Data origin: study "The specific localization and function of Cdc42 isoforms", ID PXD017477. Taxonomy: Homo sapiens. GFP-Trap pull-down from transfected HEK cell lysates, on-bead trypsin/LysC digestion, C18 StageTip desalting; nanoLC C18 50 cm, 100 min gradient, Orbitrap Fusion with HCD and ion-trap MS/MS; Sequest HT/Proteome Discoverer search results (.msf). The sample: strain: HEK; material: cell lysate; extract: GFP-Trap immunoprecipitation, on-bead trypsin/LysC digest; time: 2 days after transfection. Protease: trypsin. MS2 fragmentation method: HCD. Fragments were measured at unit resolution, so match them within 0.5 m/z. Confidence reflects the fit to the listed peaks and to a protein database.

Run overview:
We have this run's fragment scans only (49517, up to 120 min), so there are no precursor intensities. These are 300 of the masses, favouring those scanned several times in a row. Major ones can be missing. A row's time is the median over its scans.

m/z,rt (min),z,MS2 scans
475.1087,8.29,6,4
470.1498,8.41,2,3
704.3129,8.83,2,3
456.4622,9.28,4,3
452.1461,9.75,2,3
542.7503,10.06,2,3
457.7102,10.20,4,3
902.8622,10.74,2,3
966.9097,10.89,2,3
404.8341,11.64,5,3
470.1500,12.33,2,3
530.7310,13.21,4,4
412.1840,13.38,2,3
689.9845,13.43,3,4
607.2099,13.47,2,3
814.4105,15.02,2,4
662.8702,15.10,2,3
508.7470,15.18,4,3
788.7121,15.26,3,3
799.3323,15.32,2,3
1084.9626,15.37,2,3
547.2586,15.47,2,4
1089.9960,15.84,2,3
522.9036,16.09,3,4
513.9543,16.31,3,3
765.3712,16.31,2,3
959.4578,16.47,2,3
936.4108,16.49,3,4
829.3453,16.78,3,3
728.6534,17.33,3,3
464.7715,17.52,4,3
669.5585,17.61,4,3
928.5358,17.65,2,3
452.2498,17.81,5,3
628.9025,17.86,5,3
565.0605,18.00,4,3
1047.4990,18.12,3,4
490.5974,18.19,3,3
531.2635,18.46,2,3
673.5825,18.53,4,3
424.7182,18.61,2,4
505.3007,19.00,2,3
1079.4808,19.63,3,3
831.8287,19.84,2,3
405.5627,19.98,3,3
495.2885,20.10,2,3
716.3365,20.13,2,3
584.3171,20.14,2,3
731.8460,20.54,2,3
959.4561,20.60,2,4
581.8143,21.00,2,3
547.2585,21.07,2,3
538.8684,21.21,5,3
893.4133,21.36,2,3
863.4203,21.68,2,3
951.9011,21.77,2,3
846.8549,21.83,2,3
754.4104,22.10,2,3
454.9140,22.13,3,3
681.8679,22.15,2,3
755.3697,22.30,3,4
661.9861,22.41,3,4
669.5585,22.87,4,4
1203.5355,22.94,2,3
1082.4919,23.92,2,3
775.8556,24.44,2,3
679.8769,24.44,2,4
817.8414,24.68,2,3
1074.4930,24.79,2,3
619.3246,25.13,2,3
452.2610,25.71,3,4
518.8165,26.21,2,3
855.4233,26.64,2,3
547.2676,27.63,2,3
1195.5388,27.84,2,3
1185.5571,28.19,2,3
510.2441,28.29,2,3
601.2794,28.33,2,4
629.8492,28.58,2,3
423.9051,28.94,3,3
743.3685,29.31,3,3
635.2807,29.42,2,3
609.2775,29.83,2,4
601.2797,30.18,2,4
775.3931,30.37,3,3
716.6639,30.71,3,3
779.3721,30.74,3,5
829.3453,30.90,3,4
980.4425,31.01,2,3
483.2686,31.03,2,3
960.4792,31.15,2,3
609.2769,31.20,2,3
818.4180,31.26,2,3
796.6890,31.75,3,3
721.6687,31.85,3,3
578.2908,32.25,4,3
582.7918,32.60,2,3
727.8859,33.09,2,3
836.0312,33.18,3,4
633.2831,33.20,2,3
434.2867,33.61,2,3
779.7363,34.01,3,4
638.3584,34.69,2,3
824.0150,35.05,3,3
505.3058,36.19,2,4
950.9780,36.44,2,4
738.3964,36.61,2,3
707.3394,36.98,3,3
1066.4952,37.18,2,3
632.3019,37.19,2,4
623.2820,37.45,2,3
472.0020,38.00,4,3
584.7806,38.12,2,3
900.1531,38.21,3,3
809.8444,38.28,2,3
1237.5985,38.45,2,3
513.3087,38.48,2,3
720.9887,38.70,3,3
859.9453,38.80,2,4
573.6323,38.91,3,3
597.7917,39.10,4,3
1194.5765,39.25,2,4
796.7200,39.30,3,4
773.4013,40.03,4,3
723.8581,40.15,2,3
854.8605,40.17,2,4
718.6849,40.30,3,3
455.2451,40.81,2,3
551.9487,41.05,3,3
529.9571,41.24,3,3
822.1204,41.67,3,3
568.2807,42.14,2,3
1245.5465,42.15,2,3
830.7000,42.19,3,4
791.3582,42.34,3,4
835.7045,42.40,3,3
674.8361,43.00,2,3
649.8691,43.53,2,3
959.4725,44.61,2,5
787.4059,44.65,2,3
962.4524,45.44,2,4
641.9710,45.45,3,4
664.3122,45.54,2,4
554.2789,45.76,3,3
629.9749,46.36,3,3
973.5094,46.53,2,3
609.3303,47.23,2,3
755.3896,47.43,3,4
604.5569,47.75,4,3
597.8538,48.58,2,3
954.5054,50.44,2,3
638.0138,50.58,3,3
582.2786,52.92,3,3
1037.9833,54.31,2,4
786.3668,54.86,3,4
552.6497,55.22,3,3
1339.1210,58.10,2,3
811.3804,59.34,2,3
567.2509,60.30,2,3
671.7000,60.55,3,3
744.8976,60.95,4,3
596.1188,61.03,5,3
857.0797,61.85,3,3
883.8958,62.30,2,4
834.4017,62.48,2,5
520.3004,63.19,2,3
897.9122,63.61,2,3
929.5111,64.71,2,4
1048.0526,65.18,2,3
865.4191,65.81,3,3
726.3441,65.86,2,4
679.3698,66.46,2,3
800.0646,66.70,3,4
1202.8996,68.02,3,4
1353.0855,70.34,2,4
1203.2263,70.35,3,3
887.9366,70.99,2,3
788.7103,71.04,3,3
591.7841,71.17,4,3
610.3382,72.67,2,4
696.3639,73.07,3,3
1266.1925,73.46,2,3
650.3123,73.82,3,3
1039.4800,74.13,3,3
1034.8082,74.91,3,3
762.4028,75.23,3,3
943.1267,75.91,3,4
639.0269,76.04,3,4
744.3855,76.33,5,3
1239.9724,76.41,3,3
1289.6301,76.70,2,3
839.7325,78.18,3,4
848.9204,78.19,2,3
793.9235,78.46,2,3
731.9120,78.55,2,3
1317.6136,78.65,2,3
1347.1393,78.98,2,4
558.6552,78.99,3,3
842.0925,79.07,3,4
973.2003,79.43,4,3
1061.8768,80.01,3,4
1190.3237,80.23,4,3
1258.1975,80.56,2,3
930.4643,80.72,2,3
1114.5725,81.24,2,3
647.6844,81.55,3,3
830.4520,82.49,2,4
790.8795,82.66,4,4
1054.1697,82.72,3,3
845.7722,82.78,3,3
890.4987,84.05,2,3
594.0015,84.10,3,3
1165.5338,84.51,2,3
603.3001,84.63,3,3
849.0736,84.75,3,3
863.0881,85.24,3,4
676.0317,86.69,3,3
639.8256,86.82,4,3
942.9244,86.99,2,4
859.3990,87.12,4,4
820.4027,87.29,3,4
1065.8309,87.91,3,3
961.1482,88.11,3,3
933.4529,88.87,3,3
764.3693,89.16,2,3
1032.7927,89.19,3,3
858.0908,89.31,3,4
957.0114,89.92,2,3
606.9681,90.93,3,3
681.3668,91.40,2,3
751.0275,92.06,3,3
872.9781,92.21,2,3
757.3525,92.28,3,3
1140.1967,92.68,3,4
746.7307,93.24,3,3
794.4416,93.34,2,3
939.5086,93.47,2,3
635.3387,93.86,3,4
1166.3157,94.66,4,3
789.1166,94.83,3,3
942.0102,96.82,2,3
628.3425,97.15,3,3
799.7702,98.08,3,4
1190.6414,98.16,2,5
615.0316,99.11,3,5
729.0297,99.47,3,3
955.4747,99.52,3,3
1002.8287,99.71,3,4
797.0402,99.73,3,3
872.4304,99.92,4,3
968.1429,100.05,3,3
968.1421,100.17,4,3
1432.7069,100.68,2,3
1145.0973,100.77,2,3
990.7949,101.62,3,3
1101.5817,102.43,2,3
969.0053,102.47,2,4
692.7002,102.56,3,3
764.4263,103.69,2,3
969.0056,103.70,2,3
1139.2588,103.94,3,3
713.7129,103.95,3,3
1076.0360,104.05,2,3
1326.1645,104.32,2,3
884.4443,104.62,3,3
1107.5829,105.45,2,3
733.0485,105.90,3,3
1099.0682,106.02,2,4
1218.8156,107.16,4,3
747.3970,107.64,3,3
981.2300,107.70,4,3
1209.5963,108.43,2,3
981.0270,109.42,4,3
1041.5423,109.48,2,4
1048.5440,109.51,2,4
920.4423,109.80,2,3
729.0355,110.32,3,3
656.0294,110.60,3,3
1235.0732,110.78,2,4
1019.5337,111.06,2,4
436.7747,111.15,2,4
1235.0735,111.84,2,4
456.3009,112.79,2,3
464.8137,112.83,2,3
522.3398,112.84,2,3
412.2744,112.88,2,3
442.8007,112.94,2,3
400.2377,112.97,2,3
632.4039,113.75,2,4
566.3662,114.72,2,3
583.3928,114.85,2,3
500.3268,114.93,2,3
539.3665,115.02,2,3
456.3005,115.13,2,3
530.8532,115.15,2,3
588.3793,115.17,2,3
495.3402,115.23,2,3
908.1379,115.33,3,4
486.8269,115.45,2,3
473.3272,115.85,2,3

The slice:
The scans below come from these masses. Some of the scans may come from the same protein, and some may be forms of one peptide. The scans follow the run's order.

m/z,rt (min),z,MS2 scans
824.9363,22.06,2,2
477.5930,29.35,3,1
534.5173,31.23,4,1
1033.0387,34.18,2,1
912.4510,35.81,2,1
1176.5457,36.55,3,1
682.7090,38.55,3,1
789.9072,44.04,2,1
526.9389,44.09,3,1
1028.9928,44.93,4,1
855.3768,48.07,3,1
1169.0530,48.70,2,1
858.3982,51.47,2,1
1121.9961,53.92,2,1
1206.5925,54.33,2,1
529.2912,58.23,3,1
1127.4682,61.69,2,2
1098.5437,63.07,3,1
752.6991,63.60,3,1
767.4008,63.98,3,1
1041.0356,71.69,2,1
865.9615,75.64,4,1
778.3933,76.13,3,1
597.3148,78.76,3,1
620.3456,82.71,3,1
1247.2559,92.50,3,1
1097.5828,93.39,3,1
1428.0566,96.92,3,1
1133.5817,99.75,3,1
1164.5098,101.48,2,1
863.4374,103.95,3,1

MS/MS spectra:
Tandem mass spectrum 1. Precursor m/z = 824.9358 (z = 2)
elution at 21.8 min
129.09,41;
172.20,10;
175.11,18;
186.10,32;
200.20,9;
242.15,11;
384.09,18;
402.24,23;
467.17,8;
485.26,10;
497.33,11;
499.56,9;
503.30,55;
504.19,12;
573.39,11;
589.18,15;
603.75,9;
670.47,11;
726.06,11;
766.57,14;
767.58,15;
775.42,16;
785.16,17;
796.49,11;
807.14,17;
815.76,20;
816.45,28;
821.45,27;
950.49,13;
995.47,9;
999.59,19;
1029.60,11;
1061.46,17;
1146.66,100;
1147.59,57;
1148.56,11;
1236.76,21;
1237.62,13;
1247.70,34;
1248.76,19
Fragment assignments: 175.11 is y(1); 821.45 is y(7); 950.49 is y(8); 1146.66 is y(10); 1247.70 is y(11); 767.58 is y(14)++; 402.24 is b(4); 503.30 is b(5); 384.09 is b(4)-H2O; 485.26 is b(5)-H2O; 815.76 is precursor-H2O++; 504.19 is b(5) isotope; 1147.59 is y(10) isotope; 1248.76 is y(11) isotope
Match: DTGKTPVEPEVAIHR (confidence 90%)

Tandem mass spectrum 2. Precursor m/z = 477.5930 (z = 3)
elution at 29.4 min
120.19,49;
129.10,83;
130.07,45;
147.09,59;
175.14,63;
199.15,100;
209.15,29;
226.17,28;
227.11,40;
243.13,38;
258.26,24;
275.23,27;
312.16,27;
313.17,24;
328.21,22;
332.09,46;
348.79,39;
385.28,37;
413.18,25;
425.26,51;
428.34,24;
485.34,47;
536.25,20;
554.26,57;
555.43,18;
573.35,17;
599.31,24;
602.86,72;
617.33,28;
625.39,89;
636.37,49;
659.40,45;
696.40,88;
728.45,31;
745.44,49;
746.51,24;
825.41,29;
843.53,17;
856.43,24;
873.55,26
Fragment assignments: 147.09 is y(1); 275.23 is y(2); 617.33 is y(5); 745.44 is y(6); 873.55 is y(7); 602.86 is y(10)++; 659.40 is y(11)++; 227.11 is b(2); 129.10 is y(1)-H2O; 258.26 is y(2)-NH3; 599.31 is y(5)-H2O; 856.43 is y(7)-NH3; 428.34 is y(7)-H2O++; 209.15 is b(2)-H2O; 312.16 is b(3)-H2O; 199.15 is a(2); 746.51 is y(6) isotope
Match: ILCDIQKDNLQK (confidence 90%)

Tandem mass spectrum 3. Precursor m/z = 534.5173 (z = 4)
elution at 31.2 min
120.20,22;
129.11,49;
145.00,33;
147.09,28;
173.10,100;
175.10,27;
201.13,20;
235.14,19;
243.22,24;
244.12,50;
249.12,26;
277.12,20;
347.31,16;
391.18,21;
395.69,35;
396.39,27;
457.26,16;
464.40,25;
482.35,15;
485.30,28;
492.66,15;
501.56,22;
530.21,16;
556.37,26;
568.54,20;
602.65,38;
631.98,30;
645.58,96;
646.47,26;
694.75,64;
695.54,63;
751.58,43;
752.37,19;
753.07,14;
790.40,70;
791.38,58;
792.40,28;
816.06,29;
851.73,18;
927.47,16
Fragment assignments: 175.10 is y(1); 457.26 is y(4); 556.37 is y(5); 347.31 is y(6)++; 395.69 is y(7)++; 927.47 is y(8); 464.40 is y(8)++; 645.58 is y(11)++; 694.75 is y(12)++; 751.58 is y(13)++; 501.56 is y(13)+++; 816.06 is y(14)++; 851.73 is y(15)++; 602.65 is y(16)+++; 173.10 is b(2); 244.12 is b(3); 145.00 is a(2); 790.40 is y(7) or b(15)++; 530.21 is precursor-H2O++++; 120.20 is Imm-F
Match: DGASCAELVSFKHPHVANPR (confidence 90%)

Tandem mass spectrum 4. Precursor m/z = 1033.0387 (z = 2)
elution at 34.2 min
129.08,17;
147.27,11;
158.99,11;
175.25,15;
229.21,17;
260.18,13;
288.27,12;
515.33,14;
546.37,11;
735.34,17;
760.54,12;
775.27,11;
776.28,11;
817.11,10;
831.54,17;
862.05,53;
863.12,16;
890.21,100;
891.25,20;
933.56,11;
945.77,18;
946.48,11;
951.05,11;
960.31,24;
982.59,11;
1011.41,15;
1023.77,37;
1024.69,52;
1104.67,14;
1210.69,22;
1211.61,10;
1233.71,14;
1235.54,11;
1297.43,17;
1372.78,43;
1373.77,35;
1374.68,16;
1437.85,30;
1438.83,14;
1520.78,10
Fragment assignments: 147.27 is y(1); 260.18 is y(2); 546.37 is y(5); 831.54 is y(7); 946.48 is y(8); 1210.69 is y(10); 1437.85 is y(12); 776.28 is y(13)++; 890.21 is y(15)++; 982.59 is y(17)++; 158.99 is b(2); 515.33 is b(5); 760.54 is b(13)++; 960.31 is b(17)++; 129.08 is y(1)-H2O; 1372.78 is b(12)-H2O; 1023.77 is precursor-H2O++; 1211.61 is y(10) isotope; 1373.77 is b(12)-H2O isotope; 1438.83 is y(12) isotope
Match: TGQPMINLYTDRETGKLK (confidence 99%)

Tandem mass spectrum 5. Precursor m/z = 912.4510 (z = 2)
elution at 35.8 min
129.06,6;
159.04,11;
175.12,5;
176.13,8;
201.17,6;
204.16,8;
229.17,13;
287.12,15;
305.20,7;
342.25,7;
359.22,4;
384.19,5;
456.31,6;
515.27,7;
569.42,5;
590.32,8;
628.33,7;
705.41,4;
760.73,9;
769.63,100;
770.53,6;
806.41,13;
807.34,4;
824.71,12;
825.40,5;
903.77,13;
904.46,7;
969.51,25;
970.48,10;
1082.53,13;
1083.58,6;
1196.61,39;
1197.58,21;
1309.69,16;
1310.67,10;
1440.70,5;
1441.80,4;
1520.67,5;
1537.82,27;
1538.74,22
Against scan 4, this peptide measures about 241.18 Da lighter. The peaks in common include that scan's b(2) and b(5). Shifted by that mass: that scan's y(5) to 305.20 (y(3) here), y(7) to 590.32 (y(5) here), y(8) to 705.41 (y(6) here), y(10) to 969.51 (y(8) here), y(12) to 1196.61 (y(10) here).
Fragment assignments: 204.16 is y(2); 305.20 is y(3); 590.32 is y(5); 705.41 is y(6); 806.41 is y(7); 969.51 is y(8); 1082.53 is y(9); 1196.61 is y(10); 1309.69 is y(11); 1440.70 is y(12); 1537.82 is y(13); 769.63 is y(13)++; 159.04 is b(2); 287.12 is b(3); 384.19 is b(4); 515.27 is b(5); 628.33 is b(6); 129.06 is y(1)-H2O; 1520.67 is y(13)-NH3; 824.71 is y(14)-H2O++; 760.73 is b(13)++ or y(13)-H2O++; 903.77 is precursor-H2O++; 807.34 is y(7) isotope; 970.48 is y(8) isotope; 1083.58 is y(9) isotope; 1197.58 is y(10) isotope; 1310.67 is y(11) isotope; 1441.80 is y(12) isotope; 1538.74 is y(13) isotope
Match: TGQPMINLYTDRETGK (confidence 99%)

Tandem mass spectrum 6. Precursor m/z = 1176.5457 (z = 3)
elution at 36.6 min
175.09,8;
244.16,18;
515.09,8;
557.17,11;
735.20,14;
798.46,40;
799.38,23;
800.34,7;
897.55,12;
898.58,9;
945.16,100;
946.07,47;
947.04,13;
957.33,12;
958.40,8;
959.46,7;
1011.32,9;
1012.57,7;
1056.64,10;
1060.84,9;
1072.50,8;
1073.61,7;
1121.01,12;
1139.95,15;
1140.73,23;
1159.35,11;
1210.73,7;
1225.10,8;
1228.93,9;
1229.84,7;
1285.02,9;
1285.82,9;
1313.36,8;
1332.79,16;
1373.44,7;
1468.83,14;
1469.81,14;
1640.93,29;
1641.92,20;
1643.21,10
Fragment assignments: 244.16 is y(2); 798.46 is y(7); 897.55 is y(8); 1140.73 is y(11); 1468.83 is y(15); 735.20 is y(15)++; 1228.93 is y(23)++; 1285.02 is y(24)++; 1072.50 is b(9); 1643.21 is b(30)++; 557.17 is b(5)-NH3; 1060.84 is y(29)-H2O+++ or y(29)-NH3+++; 1073.61 is b(9) isotope; 1469.81 is y(15) isotope
Match: SENENQEQIEESKEQQEPSSGGSVVPTVQEPK (confidence 90%)

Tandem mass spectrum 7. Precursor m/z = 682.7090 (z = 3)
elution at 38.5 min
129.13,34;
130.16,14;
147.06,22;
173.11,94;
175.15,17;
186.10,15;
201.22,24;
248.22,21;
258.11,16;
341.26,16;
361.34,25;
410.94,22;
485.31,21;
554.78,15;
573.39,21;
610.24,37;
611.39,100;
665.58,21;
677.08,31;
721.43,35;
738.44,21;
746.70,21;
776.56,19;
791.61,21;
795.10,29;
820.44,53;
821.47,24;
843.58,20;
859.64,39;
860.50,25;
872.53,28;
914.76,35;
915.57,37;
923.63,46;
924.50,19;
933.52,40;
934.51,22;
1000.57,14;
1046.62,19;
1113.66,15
Fragment assignments: 147.06 is y(1); 248.22 is y(2); 573.39 is y(5); 872.53 is y(8); 1000.57 is y(9); 1113.66 is y(10); 721.43 is b(6); 820.44 is b(7); 410.94 is b(7)++; 933.52 is b(8); 1046.62 is b(9); 843.58 is b(15)++; 915.57 is b(8)-H2O; 129.13 is a(1) or y(1)-H2O; 361.34 is y(3) or b(6)++; 677.08 is precursor-H2O+++; 821.47 is b(7) isotope; 934.51 is b(8) isotope
Match: RAYQCVVLLQGKNPDITK (confidence 90%)

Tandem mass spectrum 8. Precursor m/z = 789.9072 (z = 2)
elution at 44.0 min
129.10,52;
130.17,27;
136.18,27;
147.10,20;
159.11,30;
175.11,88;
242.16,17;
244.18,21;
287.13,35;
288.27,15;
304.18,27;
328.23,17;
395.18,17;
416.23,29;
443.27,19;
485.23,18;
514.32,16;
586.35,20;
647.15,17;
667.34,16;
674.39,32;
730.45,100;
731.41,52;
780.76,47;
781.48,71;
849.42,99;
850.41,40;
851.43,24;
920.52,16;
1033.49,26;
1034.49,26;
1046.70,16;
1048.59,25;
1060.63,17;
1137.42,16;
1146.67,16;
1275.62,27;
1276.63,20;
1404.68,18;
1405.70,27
Fragment assignments: 175.11 is y(1); 730.45 is y(6); 1033.49 is y(9); 1146.67 is y(10); 1275.62 is y(11); 304.18 is b(2); 849.42 is b(7); 920.52 is b(8); 1048.59 is b(9); 1404.68 is b(12); 328.23 is y(3)-NH3; 514.32 is y(4)-NH3; 287.13 is b(2)-NH3; 416.23 is b(3)-NH3; 780.76 is precursor-H2O++; 159.11 is Imm-W; 731.41 is y(6) isotope; 850.41 is b(7) isotope; 1276.63 is y(11) isotope
Match: FRELSTDAQWGIR (confidence 99%)

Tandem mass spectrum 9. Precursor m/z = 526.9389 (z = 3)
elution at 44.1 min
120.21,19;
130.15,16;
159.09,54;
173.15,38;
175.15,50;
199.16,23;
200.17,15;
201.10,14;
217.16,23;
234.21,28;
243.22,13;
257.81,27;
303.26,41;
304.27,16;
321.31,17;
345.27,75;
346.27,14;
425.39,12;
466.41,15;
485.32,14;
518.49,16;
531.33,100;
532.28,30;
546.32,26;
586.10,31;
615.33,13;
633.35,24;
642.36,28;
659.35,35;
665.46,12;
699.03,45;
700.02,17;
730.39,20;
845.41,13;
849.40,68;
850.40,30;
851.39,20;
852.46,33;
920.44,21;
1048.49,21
The same neutral mass as scan 8, at another charge and at about the same time. The peaks in common include scan 8's b(7), b(8), b(9), y(1) and y(6).
Fragment assignments: 175.15 is y(1); 345.27 is y(3); 173.15 is y(3)++; 531.33 is y(4); 659.35 is y(5); 730.39 is y(6); 845.41 is y(7); 217.16 is b(3)++; 546.32 is b(4); 633.35 is b(5); 849.40 is b(7); 425.39 is b(7)++; 920.44 is b(8); 1048.49 is b(9); 642.36 is y(5)-NH3; 615.33 is b(5)-H2O; 159.09 is Imm-W; 532.28 is y(4) isotope; 850.40 is b(7) isotope
Match: FRELSTDAQWGIR (confidence 99%)

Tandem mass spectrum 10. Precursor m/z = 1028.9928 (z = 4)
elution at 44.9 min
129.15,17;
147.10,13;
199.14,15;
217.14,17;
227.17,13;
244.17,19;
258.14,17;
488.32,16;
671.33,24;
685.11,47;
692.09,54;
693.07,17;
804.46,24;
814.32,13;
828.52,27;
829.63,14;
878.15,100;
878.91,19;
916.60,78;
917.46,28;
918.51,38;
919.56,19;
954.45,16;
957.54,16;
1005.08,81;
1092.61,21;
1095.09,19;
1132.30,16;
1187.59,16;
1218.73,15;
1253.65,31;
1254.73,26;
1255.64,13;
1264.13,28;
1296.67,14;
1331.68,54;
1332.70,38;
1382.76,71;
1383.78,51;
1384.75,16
Fragment assignments: 147.10 is y(1); 488.32 is y(4); 828.52 is y(7); 957.54 is y(8); 1382.76 is y(12); 692.09 is y(12)++; 685.11 is y(20)+++; 217.14 is b(2); 129.15 is y(1)-H2O; 258.14 is y(2)-H2O; 199.14 is b(2)-H2O; 814.32 is b(7)-NH3; 829.63 is y(7) isotope; 1383.78 is y(12) isotope
Match: SENENQEQIEESKEQQEPSSGGSVVPTVQEPKDVLEK as its M+1 isotope (confidence 55%)

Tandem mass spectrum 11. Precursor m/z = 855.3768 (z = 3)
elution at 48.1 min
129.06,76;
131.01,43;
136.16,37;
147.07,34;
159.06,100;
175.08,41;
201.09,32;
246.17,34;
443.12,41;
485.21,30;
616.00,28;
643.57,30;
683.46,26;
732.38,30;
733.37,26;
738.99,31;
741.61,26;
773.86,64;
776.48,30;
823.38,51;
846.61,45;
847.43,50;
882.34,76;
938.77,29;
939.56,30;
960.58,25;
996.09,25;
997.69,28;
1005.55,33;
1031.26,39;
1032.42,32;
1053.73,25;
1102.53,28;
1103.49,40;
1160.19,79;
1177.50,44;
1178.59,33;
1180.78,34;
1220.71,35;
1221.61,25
Fragment assignments: 147.07 is y(1); 732.38 is y(6); 960.58 is y(8); 1102.53 is y(10); 882.34 is y(16)++; 938.77 is y(17)++; 996.09 is y(18)++; 1053.73 is y(19)++; 246.17 is b(3); 129.06 is y(1)-H2O; 131.01 is a(2)
Match: SASPDDDLGSSNWEAADLGNEERK as its M+1 isotope (confidence 35%); or SASPDDDLGSSNWEAADLGN(+0.98)EERK (confidence 30%); or SASPDDDLGSSN(+0.98)WEAADLGNEERK (confidence 15%)

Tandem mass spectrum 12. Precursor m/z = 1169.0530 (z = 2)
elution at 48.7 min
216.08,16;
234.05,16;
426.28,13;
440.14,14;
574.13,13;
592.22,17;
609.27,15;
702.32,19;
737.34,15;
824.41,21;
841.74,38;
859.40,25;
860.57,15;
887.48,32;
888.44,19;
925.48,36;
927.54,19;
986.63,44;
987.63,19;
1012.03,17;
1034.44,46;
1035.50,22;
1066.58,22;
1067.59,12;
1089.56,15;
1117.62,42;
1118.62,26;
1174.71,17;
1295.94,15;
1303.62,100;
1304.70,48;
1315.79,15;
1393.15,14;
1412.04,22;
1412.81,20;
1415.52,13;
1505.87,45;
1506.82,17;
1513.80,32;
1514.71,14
Fragment assignments: 234.05 is y(2); 609.27 is y(6); 737.34 is y(7); 824.41 is y(8); 1034.44 is y(10); 887.48 is b(8); 986.63 is b(9); 1117.62 is b(10); 1174.71 is b(11); 1303.62 is b(12); 1513.80 is b(14); 216.08 is y(2)-H2O; 592.22 is y(6)-NH3; 426.28 is b(4)-H2O; 859.40 is a(8); 1089.56 is a(10); 888.44 is b(8) isotope; 987.63 is b(9) isotope; 1035.50 is y(10) isotope; 1118.62 is b(10) isotope; 1304.70 is b(12) isotope; 1514.71 is b(14) isotope
Match: TLNDRSSIVMGEPISQSSSNSQ (confidence 90%)

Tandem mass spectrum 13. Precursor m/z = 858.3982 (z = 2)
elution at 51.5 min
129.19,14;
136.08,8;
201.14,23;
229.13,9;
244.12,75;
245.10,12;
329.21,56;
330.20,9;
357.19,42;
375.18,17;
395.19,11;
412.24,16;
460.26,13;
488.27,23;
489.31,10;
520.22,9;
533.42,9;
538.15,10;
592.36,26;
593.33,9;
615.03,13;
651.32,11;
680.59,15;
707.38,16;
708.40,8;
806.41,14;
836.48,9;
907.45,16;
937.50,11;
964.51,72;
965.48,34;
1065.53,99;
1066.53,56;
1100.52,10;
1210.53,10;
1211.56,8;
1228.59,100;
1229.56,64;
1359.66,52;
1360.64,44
Fragment assignments: 489.31 is y(3); 592.36 is y(4); 707.38 is y(5); 806.41 is y(6); 907.45 is y(7); 964.51 is y(8); 1065.53 is y(9); 533.42 is y(9)++; 1228.59 is y(10); 615.03 is y(10)++; 1359.66 is y(11); 680.59 is y(11)++; 129.19 is b(2); 244.12 is b(3); 357.19 is b(4); 488.27 is b(5); 651.32 is b(6); 329.21 is a(4); 460.26 is a(5); 1210.53 is y(10)-H2O or b(12)-NH3; 136.08 is Imm-Y; 593.33 is y(4) isotope; 708.40 is y(5) isotope; 965.48 is y(8) isotope; 1066.53 is y(9) isotope; 1229.56 is y(10) isotope; 1360.64 is y(11) isotope
Match: GADIMYTGTVDCWRK (confidence 90%)

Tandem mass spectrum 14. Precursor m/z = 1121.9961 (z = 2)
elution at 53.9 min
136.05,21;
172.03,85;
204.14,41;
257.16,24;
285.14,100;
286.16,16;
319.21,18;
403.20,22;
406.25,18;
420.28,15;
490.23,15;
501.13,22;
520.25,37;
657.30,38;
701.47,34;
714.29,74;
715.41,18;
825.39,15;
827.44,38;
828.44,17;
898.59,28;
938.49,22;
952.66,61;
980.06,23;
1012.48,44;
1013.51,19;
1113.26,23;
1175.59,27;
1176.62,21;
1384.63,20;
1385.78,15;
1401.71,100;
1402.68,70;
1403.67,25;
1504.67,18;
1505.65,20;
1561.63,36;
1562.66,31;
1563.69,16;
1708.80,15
Fragment assignments: 204.14 is y(2); 319.21 is y(3); 406.25 is y(4); 520.25 is y(5); 657.30 is y(6); 714.29 is y(7); 827.44 is y(8); 1012.48 is y(10); 1175.59 is y(11); 1401.71 is y(13); 701.47 is y(13)++; 1504.67 is y(14); 1561.63 is y(15); 1708.80 is y(16); 898.59 is y(17)++; 980.06 is y(18)++; 172.03 is b(2); 285.14 is b(3); 938.49 is y(9)-NH3; 1384.63 is y(13)-NH3; 825.39 is b(8)-NH3; 257.16 is a(3); 420.28 is a(4); 1113.26 is precursor-H2O++; 136.05 is Imm-Y; 715.41 is y(7) isotope; 828.44 is y(8) isotope; 1013.51 is y(10) isotope; 1176.62 is y(11) isotope; 1385.78 is y(13)-NH3 isotope; 1402.68 is y(13) isotope; 1505.65 is y(14) isotope; 1562.66 is y(15) isotope
Match: GNLYSFGCPEYGQLGHNSDGK (confidence 90%)

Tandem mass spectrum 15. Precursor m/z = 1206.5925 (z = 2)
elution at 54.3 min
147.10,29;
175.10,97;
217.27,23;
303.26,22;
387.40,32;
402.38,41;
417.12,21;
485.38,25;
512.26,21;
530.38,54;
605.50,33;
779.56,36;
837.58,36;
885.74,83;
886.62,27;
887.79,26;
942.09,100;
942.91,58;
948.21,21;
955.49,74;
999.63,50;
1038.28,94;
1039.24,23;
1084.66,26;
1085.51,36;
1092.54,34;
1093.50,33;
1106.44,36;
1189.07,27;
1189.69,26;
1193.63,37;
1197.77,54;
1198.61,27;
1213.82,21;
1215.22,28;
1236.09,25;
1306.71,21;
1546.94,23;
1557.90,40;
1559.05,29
Fragment assignments: 175.10 is y(1); 303.26 is y(2); 402.38 is y(3); 955.49 is y(8); 1092.54 is y(9); 1193.63 is y(10); 1306.71 is y(11); 1557.90 is y(14); 779.56 is y(14)++; 885.74 is y(16)++; 942.09 is y(17)++; 999.63 is y(18)++; 1084.66 is y(20)++; 530.38 is b(5); 1106.44 is b(11); 512.26 is b(5)-H2O; 217.27 is a(2); 1197.77 is precursor-H2O++; 1559.05 is y(14) isotope
Match: IMGLDLPDGGHLTHGYMSDVKR (confidence 99%)

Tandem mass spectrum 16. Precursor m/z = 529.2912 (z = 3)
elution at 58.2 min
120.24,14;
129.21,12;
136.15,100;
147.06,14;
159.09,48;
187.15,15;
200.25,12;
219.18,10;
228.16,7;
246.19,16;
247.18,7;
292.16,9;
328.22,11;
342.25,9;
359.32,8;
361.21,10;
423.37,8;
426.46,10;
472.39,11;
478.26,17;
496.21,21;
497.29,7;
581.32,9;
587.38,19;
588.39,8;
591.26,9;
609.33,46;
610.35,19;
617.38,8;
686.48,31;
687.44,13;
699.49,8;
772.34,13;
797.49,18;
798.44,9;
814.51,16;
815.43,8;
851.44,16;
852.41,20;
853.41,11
Fragment assignments: 147.06 is y(1); 246.19 is y(2); 359.32 is y(3); 472.39 is y(4); 587.38 is y(5); 686.48 is y(6); 814.51 is y(7); 496.21 is b(5); 609.33 is b(6); 772.34 is b(7); 228.16 is y(2)-H2O; 342.25 is y(3)-NH3; 797.49 is y(7)-NH3; 478.26 is b(5)-H2O; 591.26 is b(6)-H2O; 581.32 is y(10)++ or a(6); 136.15 is Imm-Y; 497.29 is b(5) isotope; 588.39 is y(5) isotope; 610.35 is b(6) isotope; 687.44 is y(6) isotope; 798.44 is y(7)-NH3 isotope; 815.43 is y(7) isotope
Match: EHGTALYQVDLLVK (confidence 99%)

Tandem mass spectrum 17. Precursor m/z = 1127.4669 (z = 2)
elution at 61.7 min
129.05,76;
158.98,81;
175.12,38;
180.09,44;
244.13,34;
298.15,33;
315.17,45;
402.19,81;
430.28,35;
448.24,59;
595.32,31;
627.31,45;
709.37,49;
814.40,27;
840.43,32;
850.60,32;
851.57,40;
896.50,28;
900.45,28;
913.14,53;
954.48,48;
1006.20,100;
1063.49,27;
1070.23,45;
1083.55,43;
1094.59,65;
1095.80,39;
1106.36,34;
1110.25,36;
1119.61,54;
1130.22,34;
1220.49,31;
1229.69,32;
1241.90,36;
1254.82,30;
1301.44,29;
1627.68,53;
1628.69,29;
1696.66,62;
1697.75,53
Fragment assignments: 175.12 is y(1); 448.24 is y(3); 595.32 is y(4); 709.37 is y(5); 1696.66 is y(14); 913.14 is y(15)++; 1006.20 is y(16)++; 129.05 is b(2); 244.13 is b(3); 430.28 is b(4); 402.19 is a(4); 1063.49 is y(8)-H2O or y(17)++; 158.98 is Imm-W; 1697.75 is y(14) isotope
Match: AGDWKCPNPTCE[-18.0106]NM[+15.9949]NFSWR (confidence 20%); or AGDWKCPNPT[-18.0106]CENM[+15.9949]NFSWR (confidence 15%)
These differ only in where the modification sits.

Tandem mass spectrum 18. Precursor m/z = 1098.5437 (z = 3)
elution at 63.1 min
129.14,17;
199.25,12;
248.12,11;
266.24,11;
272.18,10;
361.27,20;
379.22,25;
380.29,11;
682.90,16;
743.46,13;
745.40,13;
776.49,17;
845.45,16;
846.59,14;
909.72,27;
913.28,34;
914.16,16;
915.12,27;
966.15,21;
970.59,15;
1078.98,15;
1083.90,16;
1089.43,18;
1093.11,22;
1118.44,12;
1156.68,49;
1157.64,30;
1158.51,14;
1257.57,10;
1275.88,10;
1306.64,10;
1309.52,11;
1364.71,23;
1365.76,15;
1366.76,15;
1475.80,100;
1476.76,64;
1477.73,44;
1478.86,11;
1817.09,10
Fragment assignments: no ion series assigned
Match: no reliable match

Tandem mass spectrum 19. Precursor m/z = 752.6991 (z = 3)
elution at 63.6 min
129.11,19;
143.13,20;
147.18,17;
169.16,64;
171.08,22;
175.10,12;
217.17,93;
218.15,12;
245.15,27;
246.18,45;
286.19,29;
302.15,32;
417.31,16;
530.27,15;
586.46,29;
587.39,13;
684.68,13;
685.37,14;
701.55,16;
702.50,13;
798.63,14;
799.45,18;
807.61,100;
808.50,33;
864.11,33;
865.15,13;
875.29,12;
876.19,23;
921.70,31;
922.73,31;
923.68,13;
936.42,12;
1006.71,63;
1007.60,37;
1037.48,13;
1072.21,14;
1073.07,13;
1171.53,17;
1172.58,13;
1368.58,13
Relative to scan 15, this peptide measures about 156.09 Da lighter. Recurring here: scan 15's b(5). Moved by the same mass: that scan's y(2) to 147.18 (y(1) here), y(3) to 246.18 (y(2) here), y(8) to 799.45 (y(7) here), y(9) to 936.42 (y(8) here), y(10) to 1037.48 (y(9) here).
Fragment assignments: 147.18 is y(1); 246.18 is y(2); 799.45 is y(7); 936.42 is y(8); 1037.48 is y(9); 701.55 is y(13)++; 807.61 is y(15)++; 864.11 is y(16)++; 921.70 is y(17)++; 1006.71 is y(19)++; 1072.21 is y(20)++; 245.15 is b(2); 302.15 is b(3); 530.27 is b(5); 129.11 is y(1)-H2O; 217.17 is a(2)
Match: IMGLDLPDGGHLTHGYMSDVK (confidence 99%)

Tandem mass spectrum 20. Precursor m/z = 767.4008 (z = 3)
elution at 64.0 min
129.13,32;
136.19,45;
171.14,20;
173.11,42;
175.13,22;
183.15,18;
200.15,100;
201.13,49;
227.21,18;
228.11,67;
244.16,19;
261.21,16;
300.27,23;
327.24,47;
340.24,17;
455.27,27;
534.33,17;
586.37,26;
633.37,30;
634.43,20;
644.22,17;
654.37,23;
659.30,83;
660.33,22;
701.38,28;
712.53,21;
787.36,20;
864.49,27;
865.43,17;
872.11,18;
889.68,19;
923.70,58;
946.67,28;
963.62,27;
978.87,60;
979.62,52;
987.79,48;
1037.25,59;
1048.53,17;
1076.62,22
Fragment assignments: 701.38 is y(8); 864.49 is y(9); 963.62 is y(10); 1076.62 is y(11); 712.53 is y(14)++; 872.11 is y(17)++; 923.70 is y(18)++; 987.79 is y(19)++; 1037.25 is y(20)++; 228.11 is b(2); 327.24 is b(3); 455.27 is b(4); 129.13 is y(1)-H2O; 586.37 is y(12)-H2O++; 200.15 is a(2); 136.19 is Imm-Y; 865.43 is y(9) isotope
Match: NLVQCGDFPHLLVYGPSGAGKK (confidence 90%)

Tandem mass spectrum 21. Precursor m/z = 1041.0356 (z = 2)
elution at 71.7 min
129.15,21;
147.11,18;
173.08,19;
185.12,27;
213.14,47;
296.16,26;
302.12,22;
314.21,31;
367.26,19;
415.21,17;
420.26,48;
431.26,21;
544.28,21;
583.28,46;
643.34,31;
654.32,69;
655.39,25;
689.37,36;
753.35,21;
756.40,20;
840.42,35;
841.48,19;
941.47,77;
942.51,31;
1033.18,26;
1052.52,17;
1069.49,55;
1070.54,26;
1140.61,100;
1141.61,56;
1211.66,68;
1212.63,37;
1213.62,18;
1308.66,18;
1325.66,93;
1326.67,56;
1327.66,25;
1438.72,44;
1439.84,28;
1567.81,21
Fragment assignments: 147.11 is y(1); 420.26 is y(4); 583.28 is y(5); 654.32 is y(6); 753.35 is y(7); 840.42 is y(8); 1069.49 is y(10); 1140.61 is y(11); 1211.66 is y(12); 1325.66 is y(13); 1438.72 is y(14); 1567.81 is y(15); 213.14 is b(2); 314.21 is b(3); 643.34 is b(6); 756.40 is b(7); 129.15 is y(1)-H2O; 1052.52 is y(10)-NH3; 1308.66 is y(13)-NH3; 296.16 is b(3)-H2O; 367.26 is b(4)-H2O; 185.12 is a(2); 941.47 is y(9) or b(9); 655.39 is y(6) isotope; 841.48 is y(8) isotope; 1070.54 is y(10) isotope; 1141.61 is y(11) isotope; 1212.63 is y(12) isotope; 1326.67 is y(13) isotope; 1439.84 is y(14) isotope
Match: VLTAEELNAAQTSVAYGCIK (confidence 90%)

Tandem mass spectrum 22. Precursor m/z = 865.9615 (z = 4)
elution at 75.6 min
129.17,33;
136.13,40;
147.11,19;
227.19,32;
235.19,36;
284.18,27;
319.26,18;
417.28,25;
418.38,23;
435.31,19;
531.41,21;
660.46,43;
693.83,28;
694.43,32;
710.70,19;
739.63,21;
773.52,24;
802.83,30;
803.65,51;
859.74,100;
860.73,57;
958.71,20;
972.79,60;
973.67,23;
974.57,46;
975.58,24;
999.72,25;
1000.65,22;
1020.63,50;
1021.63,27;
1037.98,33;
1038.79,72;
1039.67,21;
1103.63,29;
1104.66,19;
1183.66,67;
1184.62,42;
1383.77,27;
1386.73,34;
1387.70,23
Fragment assignments: 319.26 is y(3); 531.41 is y(5); 660.46 is y(6); 773.52 is y(7); 974.57 is y(9); 1103.63 is y(10); 1386.73 is y(12); 693.83 is y(12)++; 129.17 is b(2)++; 710.70 is b(13)++; 802.83 is b(15)++; 859.74 is b(16)++; 972.79 is b(18)++; 1037.98 is b(19)++; 136.13 is Imm-Y; 975.58 is y(9) isotope; 1387.70 is y(12) isotope
Match: KKPLPYGSHNIALGQLPEMPWESNIEIVGSR (confidence 90%)

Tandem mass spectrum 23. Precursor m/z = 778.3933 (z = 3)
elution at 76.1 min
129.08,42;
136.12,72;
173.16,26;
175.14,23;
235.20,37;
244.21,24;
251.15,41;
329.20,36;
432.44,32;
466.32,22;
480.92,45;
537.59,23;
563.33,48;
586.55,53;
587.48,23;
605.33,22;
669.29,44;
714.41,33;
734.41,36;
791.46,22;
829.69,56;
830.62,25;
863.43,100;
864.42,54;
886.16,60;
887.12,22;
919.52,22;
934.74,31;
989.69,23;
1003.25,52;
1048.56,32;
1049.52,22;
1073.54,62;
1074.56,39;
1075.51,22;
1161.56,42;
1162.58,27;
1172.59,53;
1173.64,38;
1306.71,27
Fragment assignments: 329.20 is y(2); 466.32 is y(3); 563.33 is y(4); 791.46 is y(6); 919.52 is y(7); 1048.56 is y(8); 1161.56 is y(9); 605.33 is b(5); 734.41 is b(6); 863.43 is b(7); 432.44 is b(7)++; 480.92 is b(8)++; 1073.54 is b(9); 537.59 is b(9)++; 1172.59 is b(10); 829.69 is b(14)++; 886.16 is b(15)++; 934.74 is b(16)++; 1003.25 is b(17)++; 669.29 is b(17)+++; 129.08 is a(1); 136.12 is Imm-Y; 864.42 is b(7) isotope; 1049.52 is y(8) isotope; 1074.56 is b(9) isotope; 1162.58 is y(9) isotope; 1173.64 is b(10) isotope
Match: RYGPMEEPLVIEKDLPHYF (confidence 99%)

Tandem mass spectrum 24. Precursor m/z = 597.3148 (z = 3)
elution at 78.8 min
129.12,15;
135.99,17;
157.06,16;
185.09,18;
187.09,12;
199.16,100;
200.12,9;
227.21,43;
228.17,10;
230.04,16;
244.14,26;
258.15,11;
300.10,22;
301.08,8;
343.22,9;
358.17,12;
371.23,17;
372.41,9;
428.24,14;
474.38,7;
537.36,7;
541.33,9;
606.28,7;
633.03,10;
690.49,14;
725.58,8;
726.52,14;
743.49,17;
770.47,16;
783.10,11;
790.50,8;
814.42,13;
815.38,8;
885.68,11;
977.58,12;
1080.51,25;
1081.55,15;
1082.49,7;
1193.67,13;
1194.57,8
Fragment assignments: 244.14 is y(2); 358.17 is y(3); 606.28 is y(5); 743.49 is y(6); 814.42 is y(7); 977.58 is y(8); 1080.51 is y(9); 1193.67 is y(10); 633.03 is y(11)++; 690.49 is y(12)++; 227.21 is b(2); 129.12 is y(1)-H2O; 199.16 is a(2); 135.99 is Imm-Y; 815.38 is y(7) isotope; 1081.55 is y(9) isotope; 1194.57 is y(10) isotope
Match: LILADALCYAHTFNPK (confidence 90%)

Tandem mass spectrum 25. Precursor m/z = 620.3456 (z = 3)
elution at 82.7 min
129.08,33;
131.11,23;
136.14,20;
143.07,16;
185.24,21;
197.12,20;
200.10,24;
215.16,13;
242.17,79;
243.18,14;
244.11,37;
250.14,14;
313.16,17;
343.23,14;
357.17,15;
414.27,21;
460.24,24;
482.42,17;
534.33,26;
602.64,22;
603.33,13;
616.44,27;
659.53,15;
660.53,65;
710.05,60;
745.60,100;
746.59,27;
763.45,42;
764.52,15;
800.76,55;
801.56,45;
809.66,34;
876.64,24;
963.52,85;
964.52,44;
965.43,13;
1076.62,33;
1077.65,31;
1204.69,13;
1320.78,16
Fragment assignments: 250.14 is y(2); 460.24 is y(4); 616.44 is y(5); 763.45 is y(6); 876.64 is y(7); 963.52 is y(8); 482.42 is y(8)++; 1076.62 is y(9); 1204.69 is y(10); 602.64 is y(10)++; 660.53 is y(11)++; 710.05 is y(12)++; 745.60 is y(13)++; 809.66 is y(14)++; 129.08 is b(2); 242.17 is b(3); 764.52 is y(6) isotope; 964.52 is y(8) isotope
Match: GALQAVDQLSLFRPLCK (confidence 90%)

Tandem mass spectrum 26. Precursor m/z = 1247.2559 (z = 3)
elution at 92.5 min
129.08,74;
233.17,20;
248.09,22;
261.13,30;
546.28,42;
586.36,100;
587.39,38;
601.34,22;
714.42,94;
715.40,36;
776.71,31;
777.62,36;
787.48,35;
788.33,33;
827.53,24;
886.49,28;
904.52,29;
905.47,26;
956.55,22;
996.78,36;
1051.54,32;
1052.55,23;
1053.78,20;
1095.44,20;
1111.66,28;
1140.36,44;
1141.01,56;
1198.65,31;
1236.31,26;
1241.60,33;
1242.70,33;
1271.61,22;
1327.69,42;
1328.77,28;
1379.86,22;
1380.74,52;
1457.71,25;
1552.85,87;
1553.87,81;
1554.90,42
Fragment assignments: 261.13 is y(2); 1271.61 is y(11); 996.78 is y(18)++; 1242.70 is y(22)++; 601.34 is b(5); 714.42 is b(6); 827.53 is b(7); 956.55 is b(8); 1241.60 is precursor-H2O+++; 715.40 is b(6) isotope
Match: LTKEEILENWNMFVGSQATNYGEDLTKN(+0.98)HDEL (confidence 50%); or LTKEEILENWNMFVGSQATN(+0.98)YGEDLTKNHDEL (confidence 10%); or LTKEEILENWNMFVGSQ(+0.98)ATNYGEDLTKNHDEL (confidence 10%)
These differ only in where the modification sits.

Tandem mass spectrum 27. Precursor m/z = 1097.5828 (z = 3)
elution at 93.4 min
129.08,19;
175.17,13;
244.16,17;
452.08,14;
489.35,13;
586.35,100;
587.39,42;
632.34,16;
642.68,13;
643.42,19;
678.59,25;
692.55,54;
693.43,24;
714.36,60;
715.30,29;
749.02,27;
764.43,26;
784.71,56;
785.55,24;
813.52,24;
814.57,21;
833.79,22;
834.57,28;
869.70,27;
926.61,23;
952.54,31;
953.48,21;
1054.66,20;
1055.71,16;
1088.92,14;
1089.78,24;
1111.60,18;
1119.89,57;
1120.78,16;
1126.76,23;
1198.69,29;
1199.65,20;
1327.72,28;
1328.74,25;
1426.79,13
Fragment assignments: 489.35 is y(4); 764.43 is y(6); 642.68 is b(11)++; 692.55 is b(12)++; 749.02 is b(13)++; 784.71 is b(14)++; 833.79 is b(15)++; 869.70 is b(16)++; 1198.69 is b(22)-H2O++
Match: ILHTAWHPVDNVIAVAATNNLYIFQDKIN (confidence 90%)

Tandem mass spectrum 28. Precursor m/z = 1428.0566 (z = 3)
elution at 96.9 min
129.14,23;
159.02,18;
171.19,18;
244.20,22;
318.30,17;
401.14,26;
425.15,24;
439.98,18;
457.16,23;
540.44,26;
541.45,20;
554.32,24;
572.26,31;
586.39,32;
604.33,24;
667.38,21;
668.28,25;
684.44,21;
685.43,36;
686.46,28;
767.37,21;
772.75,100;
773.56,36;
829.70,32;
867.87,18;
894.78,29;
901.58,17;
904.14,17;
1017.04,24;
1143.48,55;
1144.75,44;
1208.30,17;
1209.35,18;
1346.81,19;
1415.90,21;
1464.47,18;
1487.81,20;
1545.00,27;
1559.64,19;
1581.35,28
Fragment assignments: no ion series assigned
Match: no reliable match

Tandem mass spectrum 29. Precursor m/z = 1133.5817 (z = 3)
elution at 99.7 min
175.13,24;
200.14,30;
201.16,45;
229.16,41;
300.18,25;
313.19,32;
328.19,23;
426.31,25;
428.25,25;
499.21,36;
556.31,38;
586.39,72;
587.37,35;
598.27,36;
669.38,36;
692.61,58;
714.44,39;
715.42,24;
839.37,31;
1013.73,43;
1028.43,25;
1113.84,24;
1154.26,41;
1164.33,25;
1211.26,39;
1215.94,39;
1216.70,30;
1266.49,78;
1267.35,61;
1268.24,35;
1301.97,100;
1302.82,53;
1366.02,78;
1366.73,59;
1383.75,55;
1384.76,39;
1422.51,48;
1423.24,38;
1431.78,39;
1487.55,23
Fragment assignments: 175.13 is y(1); 1383.75 is y(12); 692.61 is y(12)++; 1013.73 is y(19)++; 1113.84 is y(21)++; 1164.33 is y(22)++; 1215.94 is y(23)++; 1266.49 is y(24)++; 1301.97 is y(25)++; 1366.02 is y(26)++; 1422.51 is y(27)++; 229.16 is b(2); 300.18 is b(3); 428.25 is b(4); 556.31 is b(5); 669.38 is b(6); 201.16 is a(2); 1384.76 is y(12) isotope
Match: DIAQQLQATCTSLGSSIQGLPTNVKDQVQQAR (confidence 90%)

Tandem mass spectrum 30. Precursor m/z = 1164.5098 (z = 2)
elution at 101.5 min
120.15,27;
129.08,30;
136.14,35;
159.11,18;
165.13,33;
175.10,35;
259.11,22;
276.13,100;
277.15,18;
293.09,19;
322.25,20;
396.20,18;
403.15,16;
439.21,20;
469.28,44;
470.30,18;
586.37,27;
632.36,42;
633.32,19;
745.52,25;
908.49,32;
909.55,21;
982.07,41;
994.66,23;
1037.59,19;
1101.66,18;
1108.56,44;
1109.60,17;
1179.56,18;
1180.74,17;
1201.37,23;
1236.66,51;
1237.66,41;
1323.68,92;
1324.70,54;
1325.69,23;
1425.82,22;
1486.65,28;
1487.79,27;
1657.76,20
Fragment assignments: 175.10 is y(1); 322.25 is y(2); 469.28 is y(3); 632.36 is y(4); 745.52 is y(5); 908.49 is y(6); 1037.59 is y(7); 1108.56 is y(8); 1179.56 is y(9); 1236.66 is y(10); 1323.68 is y(11); 1486.65 is y(12); 1657.76 is y(14); 276.13 is b(2); 439.21 is b(3); 259.11 is b(2)-NH3; 136.14 is Imm-Y; 470.30 is y(3) isotope; 633.32 is y(4) isotope; 909.55 is y(6) isotope; 1109.60 is y(8) isotope; 1180.74 is y(9) isotope; 1237.66 is y(10) isotope; 1324.70 is y(11) isotope; 1487.79 is y(12) isotope
Match: FQYECGNYSGAAEYLYFFR (confidence 90%)

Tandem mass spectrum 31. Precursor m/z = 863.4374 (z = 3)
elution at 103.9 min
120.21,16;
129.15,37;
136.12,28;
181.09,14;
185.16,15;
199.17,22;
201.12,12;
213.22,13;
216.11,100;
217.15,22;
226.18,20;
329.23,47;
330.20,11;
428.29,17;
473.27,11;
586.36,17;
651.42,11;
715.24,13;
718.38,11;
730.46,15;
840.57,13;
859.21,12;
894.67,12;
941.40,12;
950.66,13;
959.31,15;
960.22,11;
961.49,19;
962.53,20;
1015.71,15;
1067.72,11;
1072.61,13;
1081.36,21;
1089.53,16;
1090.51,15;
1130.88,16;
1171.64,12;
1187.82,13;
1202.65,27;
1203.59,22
Fragment assignments: 718.38 is y(6); 961.49 is y(8); 1089.53 is y(9); 1202.65 is y(10); 859.21 is y(15)++; 894.67 is y(16)++; 959.31 is y(17)++; 1015.71 is y(18)++; 1081.36 is y(19)++; 1130.88 is y(20)++; 216.11 is b(2); 329.23 is b(3); 428.29 is b(4); 129.15 is y(1)-H2O; 199.17 is b(2)-NH3; 715.24 is y(12)++ or y(19)-H2O+++; 120.21 is Imm-F; 1203.59 is y(10) isotope
Match: SQIVMLEASAENILQQDFCHAIK (confidence 90%)

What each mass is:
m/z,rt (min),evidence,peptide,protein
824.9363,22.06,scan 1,DTGKTPVEPEVAIHR,RPS20
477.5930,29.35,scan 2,ILCDIQKDNLQK,KNTC1
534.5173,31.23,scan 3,DGASCAELVSFKHPHVANPR,PCID2
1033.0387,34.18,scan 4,TGQPMINLYTDRETGKLK,FUS
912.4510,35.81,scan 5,TGQPMINLYTDRETGK,FUS
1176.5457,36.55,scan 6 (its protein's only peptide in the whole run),SENENQEQIEESKEQQEPSSGGSVVPTVQEPK,TMX3 (rests on one peptide)
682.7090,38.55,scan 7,RAYQCVVLLQGKNPDITK,RARS1
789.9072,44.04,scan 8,FRELSTDAQWGIR,KNTC1
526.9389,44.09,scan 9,FRELSTDAQWGIR,KNTC1
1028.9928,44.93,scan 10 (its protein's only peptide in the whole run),SENENQEQIEESKEQQEPSSGGSVVPTVQEPKDVLEK as its M+1 isotope (uncertain),"TMX3, if the peptide is right (rests on one peptide)"
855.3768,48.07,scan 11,SASPDDDLGSSNWEAADLGNEERK as its M+1 isotope (modification uncertain),SMAP
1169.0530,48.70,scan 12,TLNDRSSIVMGEPISQSSSNSQ,PNPT1
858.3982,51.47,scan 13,GADIMYTGTVDCWRK,SLC25A6 (or a close relative)
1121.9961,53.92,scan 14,GNLYSFGCPEYGQLGHNSDGK,RCC2
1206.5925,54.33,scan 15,IMGLDLPDGGHLTHGYMSDVKR,SHMT2
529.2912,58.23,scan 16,EHGTALYQVDLLVK,KNTC1
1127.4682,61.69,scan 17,AGDWKCPNPTCE[-18.0106]NM[+15.9949]NFSWR (only a guess),"FUS, if the peptide is right"
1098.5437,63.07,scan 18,unknown,-
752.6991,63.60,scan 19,IMGLDLPDGGHLTHGYMSDVK,SHMT2
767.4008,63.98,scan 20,NLVQCGDFPHLLVYGPSGAGKK,RFC3
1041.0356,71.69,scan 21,VLTAEELNAAQTSVAYGCIK,RARS1
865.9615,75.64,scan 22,KKPLPYGSHNIALGQLPEMPWESNIEIVGSR,FASTKD1
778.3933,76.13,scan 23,RYGPMEEPLVIEKDLPHYF,GPX4
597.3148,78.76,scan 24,LILADALCYAHTFNPK,LAP3
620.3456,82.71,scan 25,GALQAVDQLSLFRPLCK,ILVBL
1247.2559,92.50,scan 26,LTKEEILENWNMFVGSQATNYGEDLTKN(+0.98)HDEL (uncertain),"RCN1, if the peptide is right"
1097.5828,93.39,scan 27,ILHTAWHPVDNVIAVAATNNLYIFQDKIN,PPP2R2D
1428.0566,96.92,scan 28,unknown,-
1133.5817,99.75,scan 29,DIAQQLQATCTSLGSSIQGLPTNVKDQVQQAR,PLIN3
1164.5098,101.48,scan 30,FQYECGNYSGAAEYLYFFR,EIF3E
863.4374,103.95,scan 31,SQIVMLEASAENILQQDFCHAIK,PNPT1

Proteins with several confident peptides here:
- Scans 2, 8, 9 and 16: 3 peptides of Kinetochore-associated protein 1 (KNTC1, P50748). These scans cover residues 25-38, 965-976 and 1398-1410 of its 2209 residues.
- Scans 4 and 5: 2 peptides of RNA-binding protein FUS (FUS, P35637). These scans cover residues 317-334 of its 526 residues. Scan 17 may belong here too.
- Scans 7 and 21: 2 peptides of Arginine--tRNA ligase, cytoplasmic (RARS1, P54136). These scans cover residues 289-306 and 485-504 of its 660 residues.
- Scans 12 and 31: 2 peptides of Polyribonucleotide nucleotidyltransferase 1, mitochondrial (PNPT1, Q8TCS8). These scans cover residues 224-246 and 762-783 of its 783 residues.
- Scans 15 and 19: 2 peptides of Serine hydroxymethyltransferase, mitochondrial (SHMT2, P34897). These scans cover residues 161-182 of its 504 residues.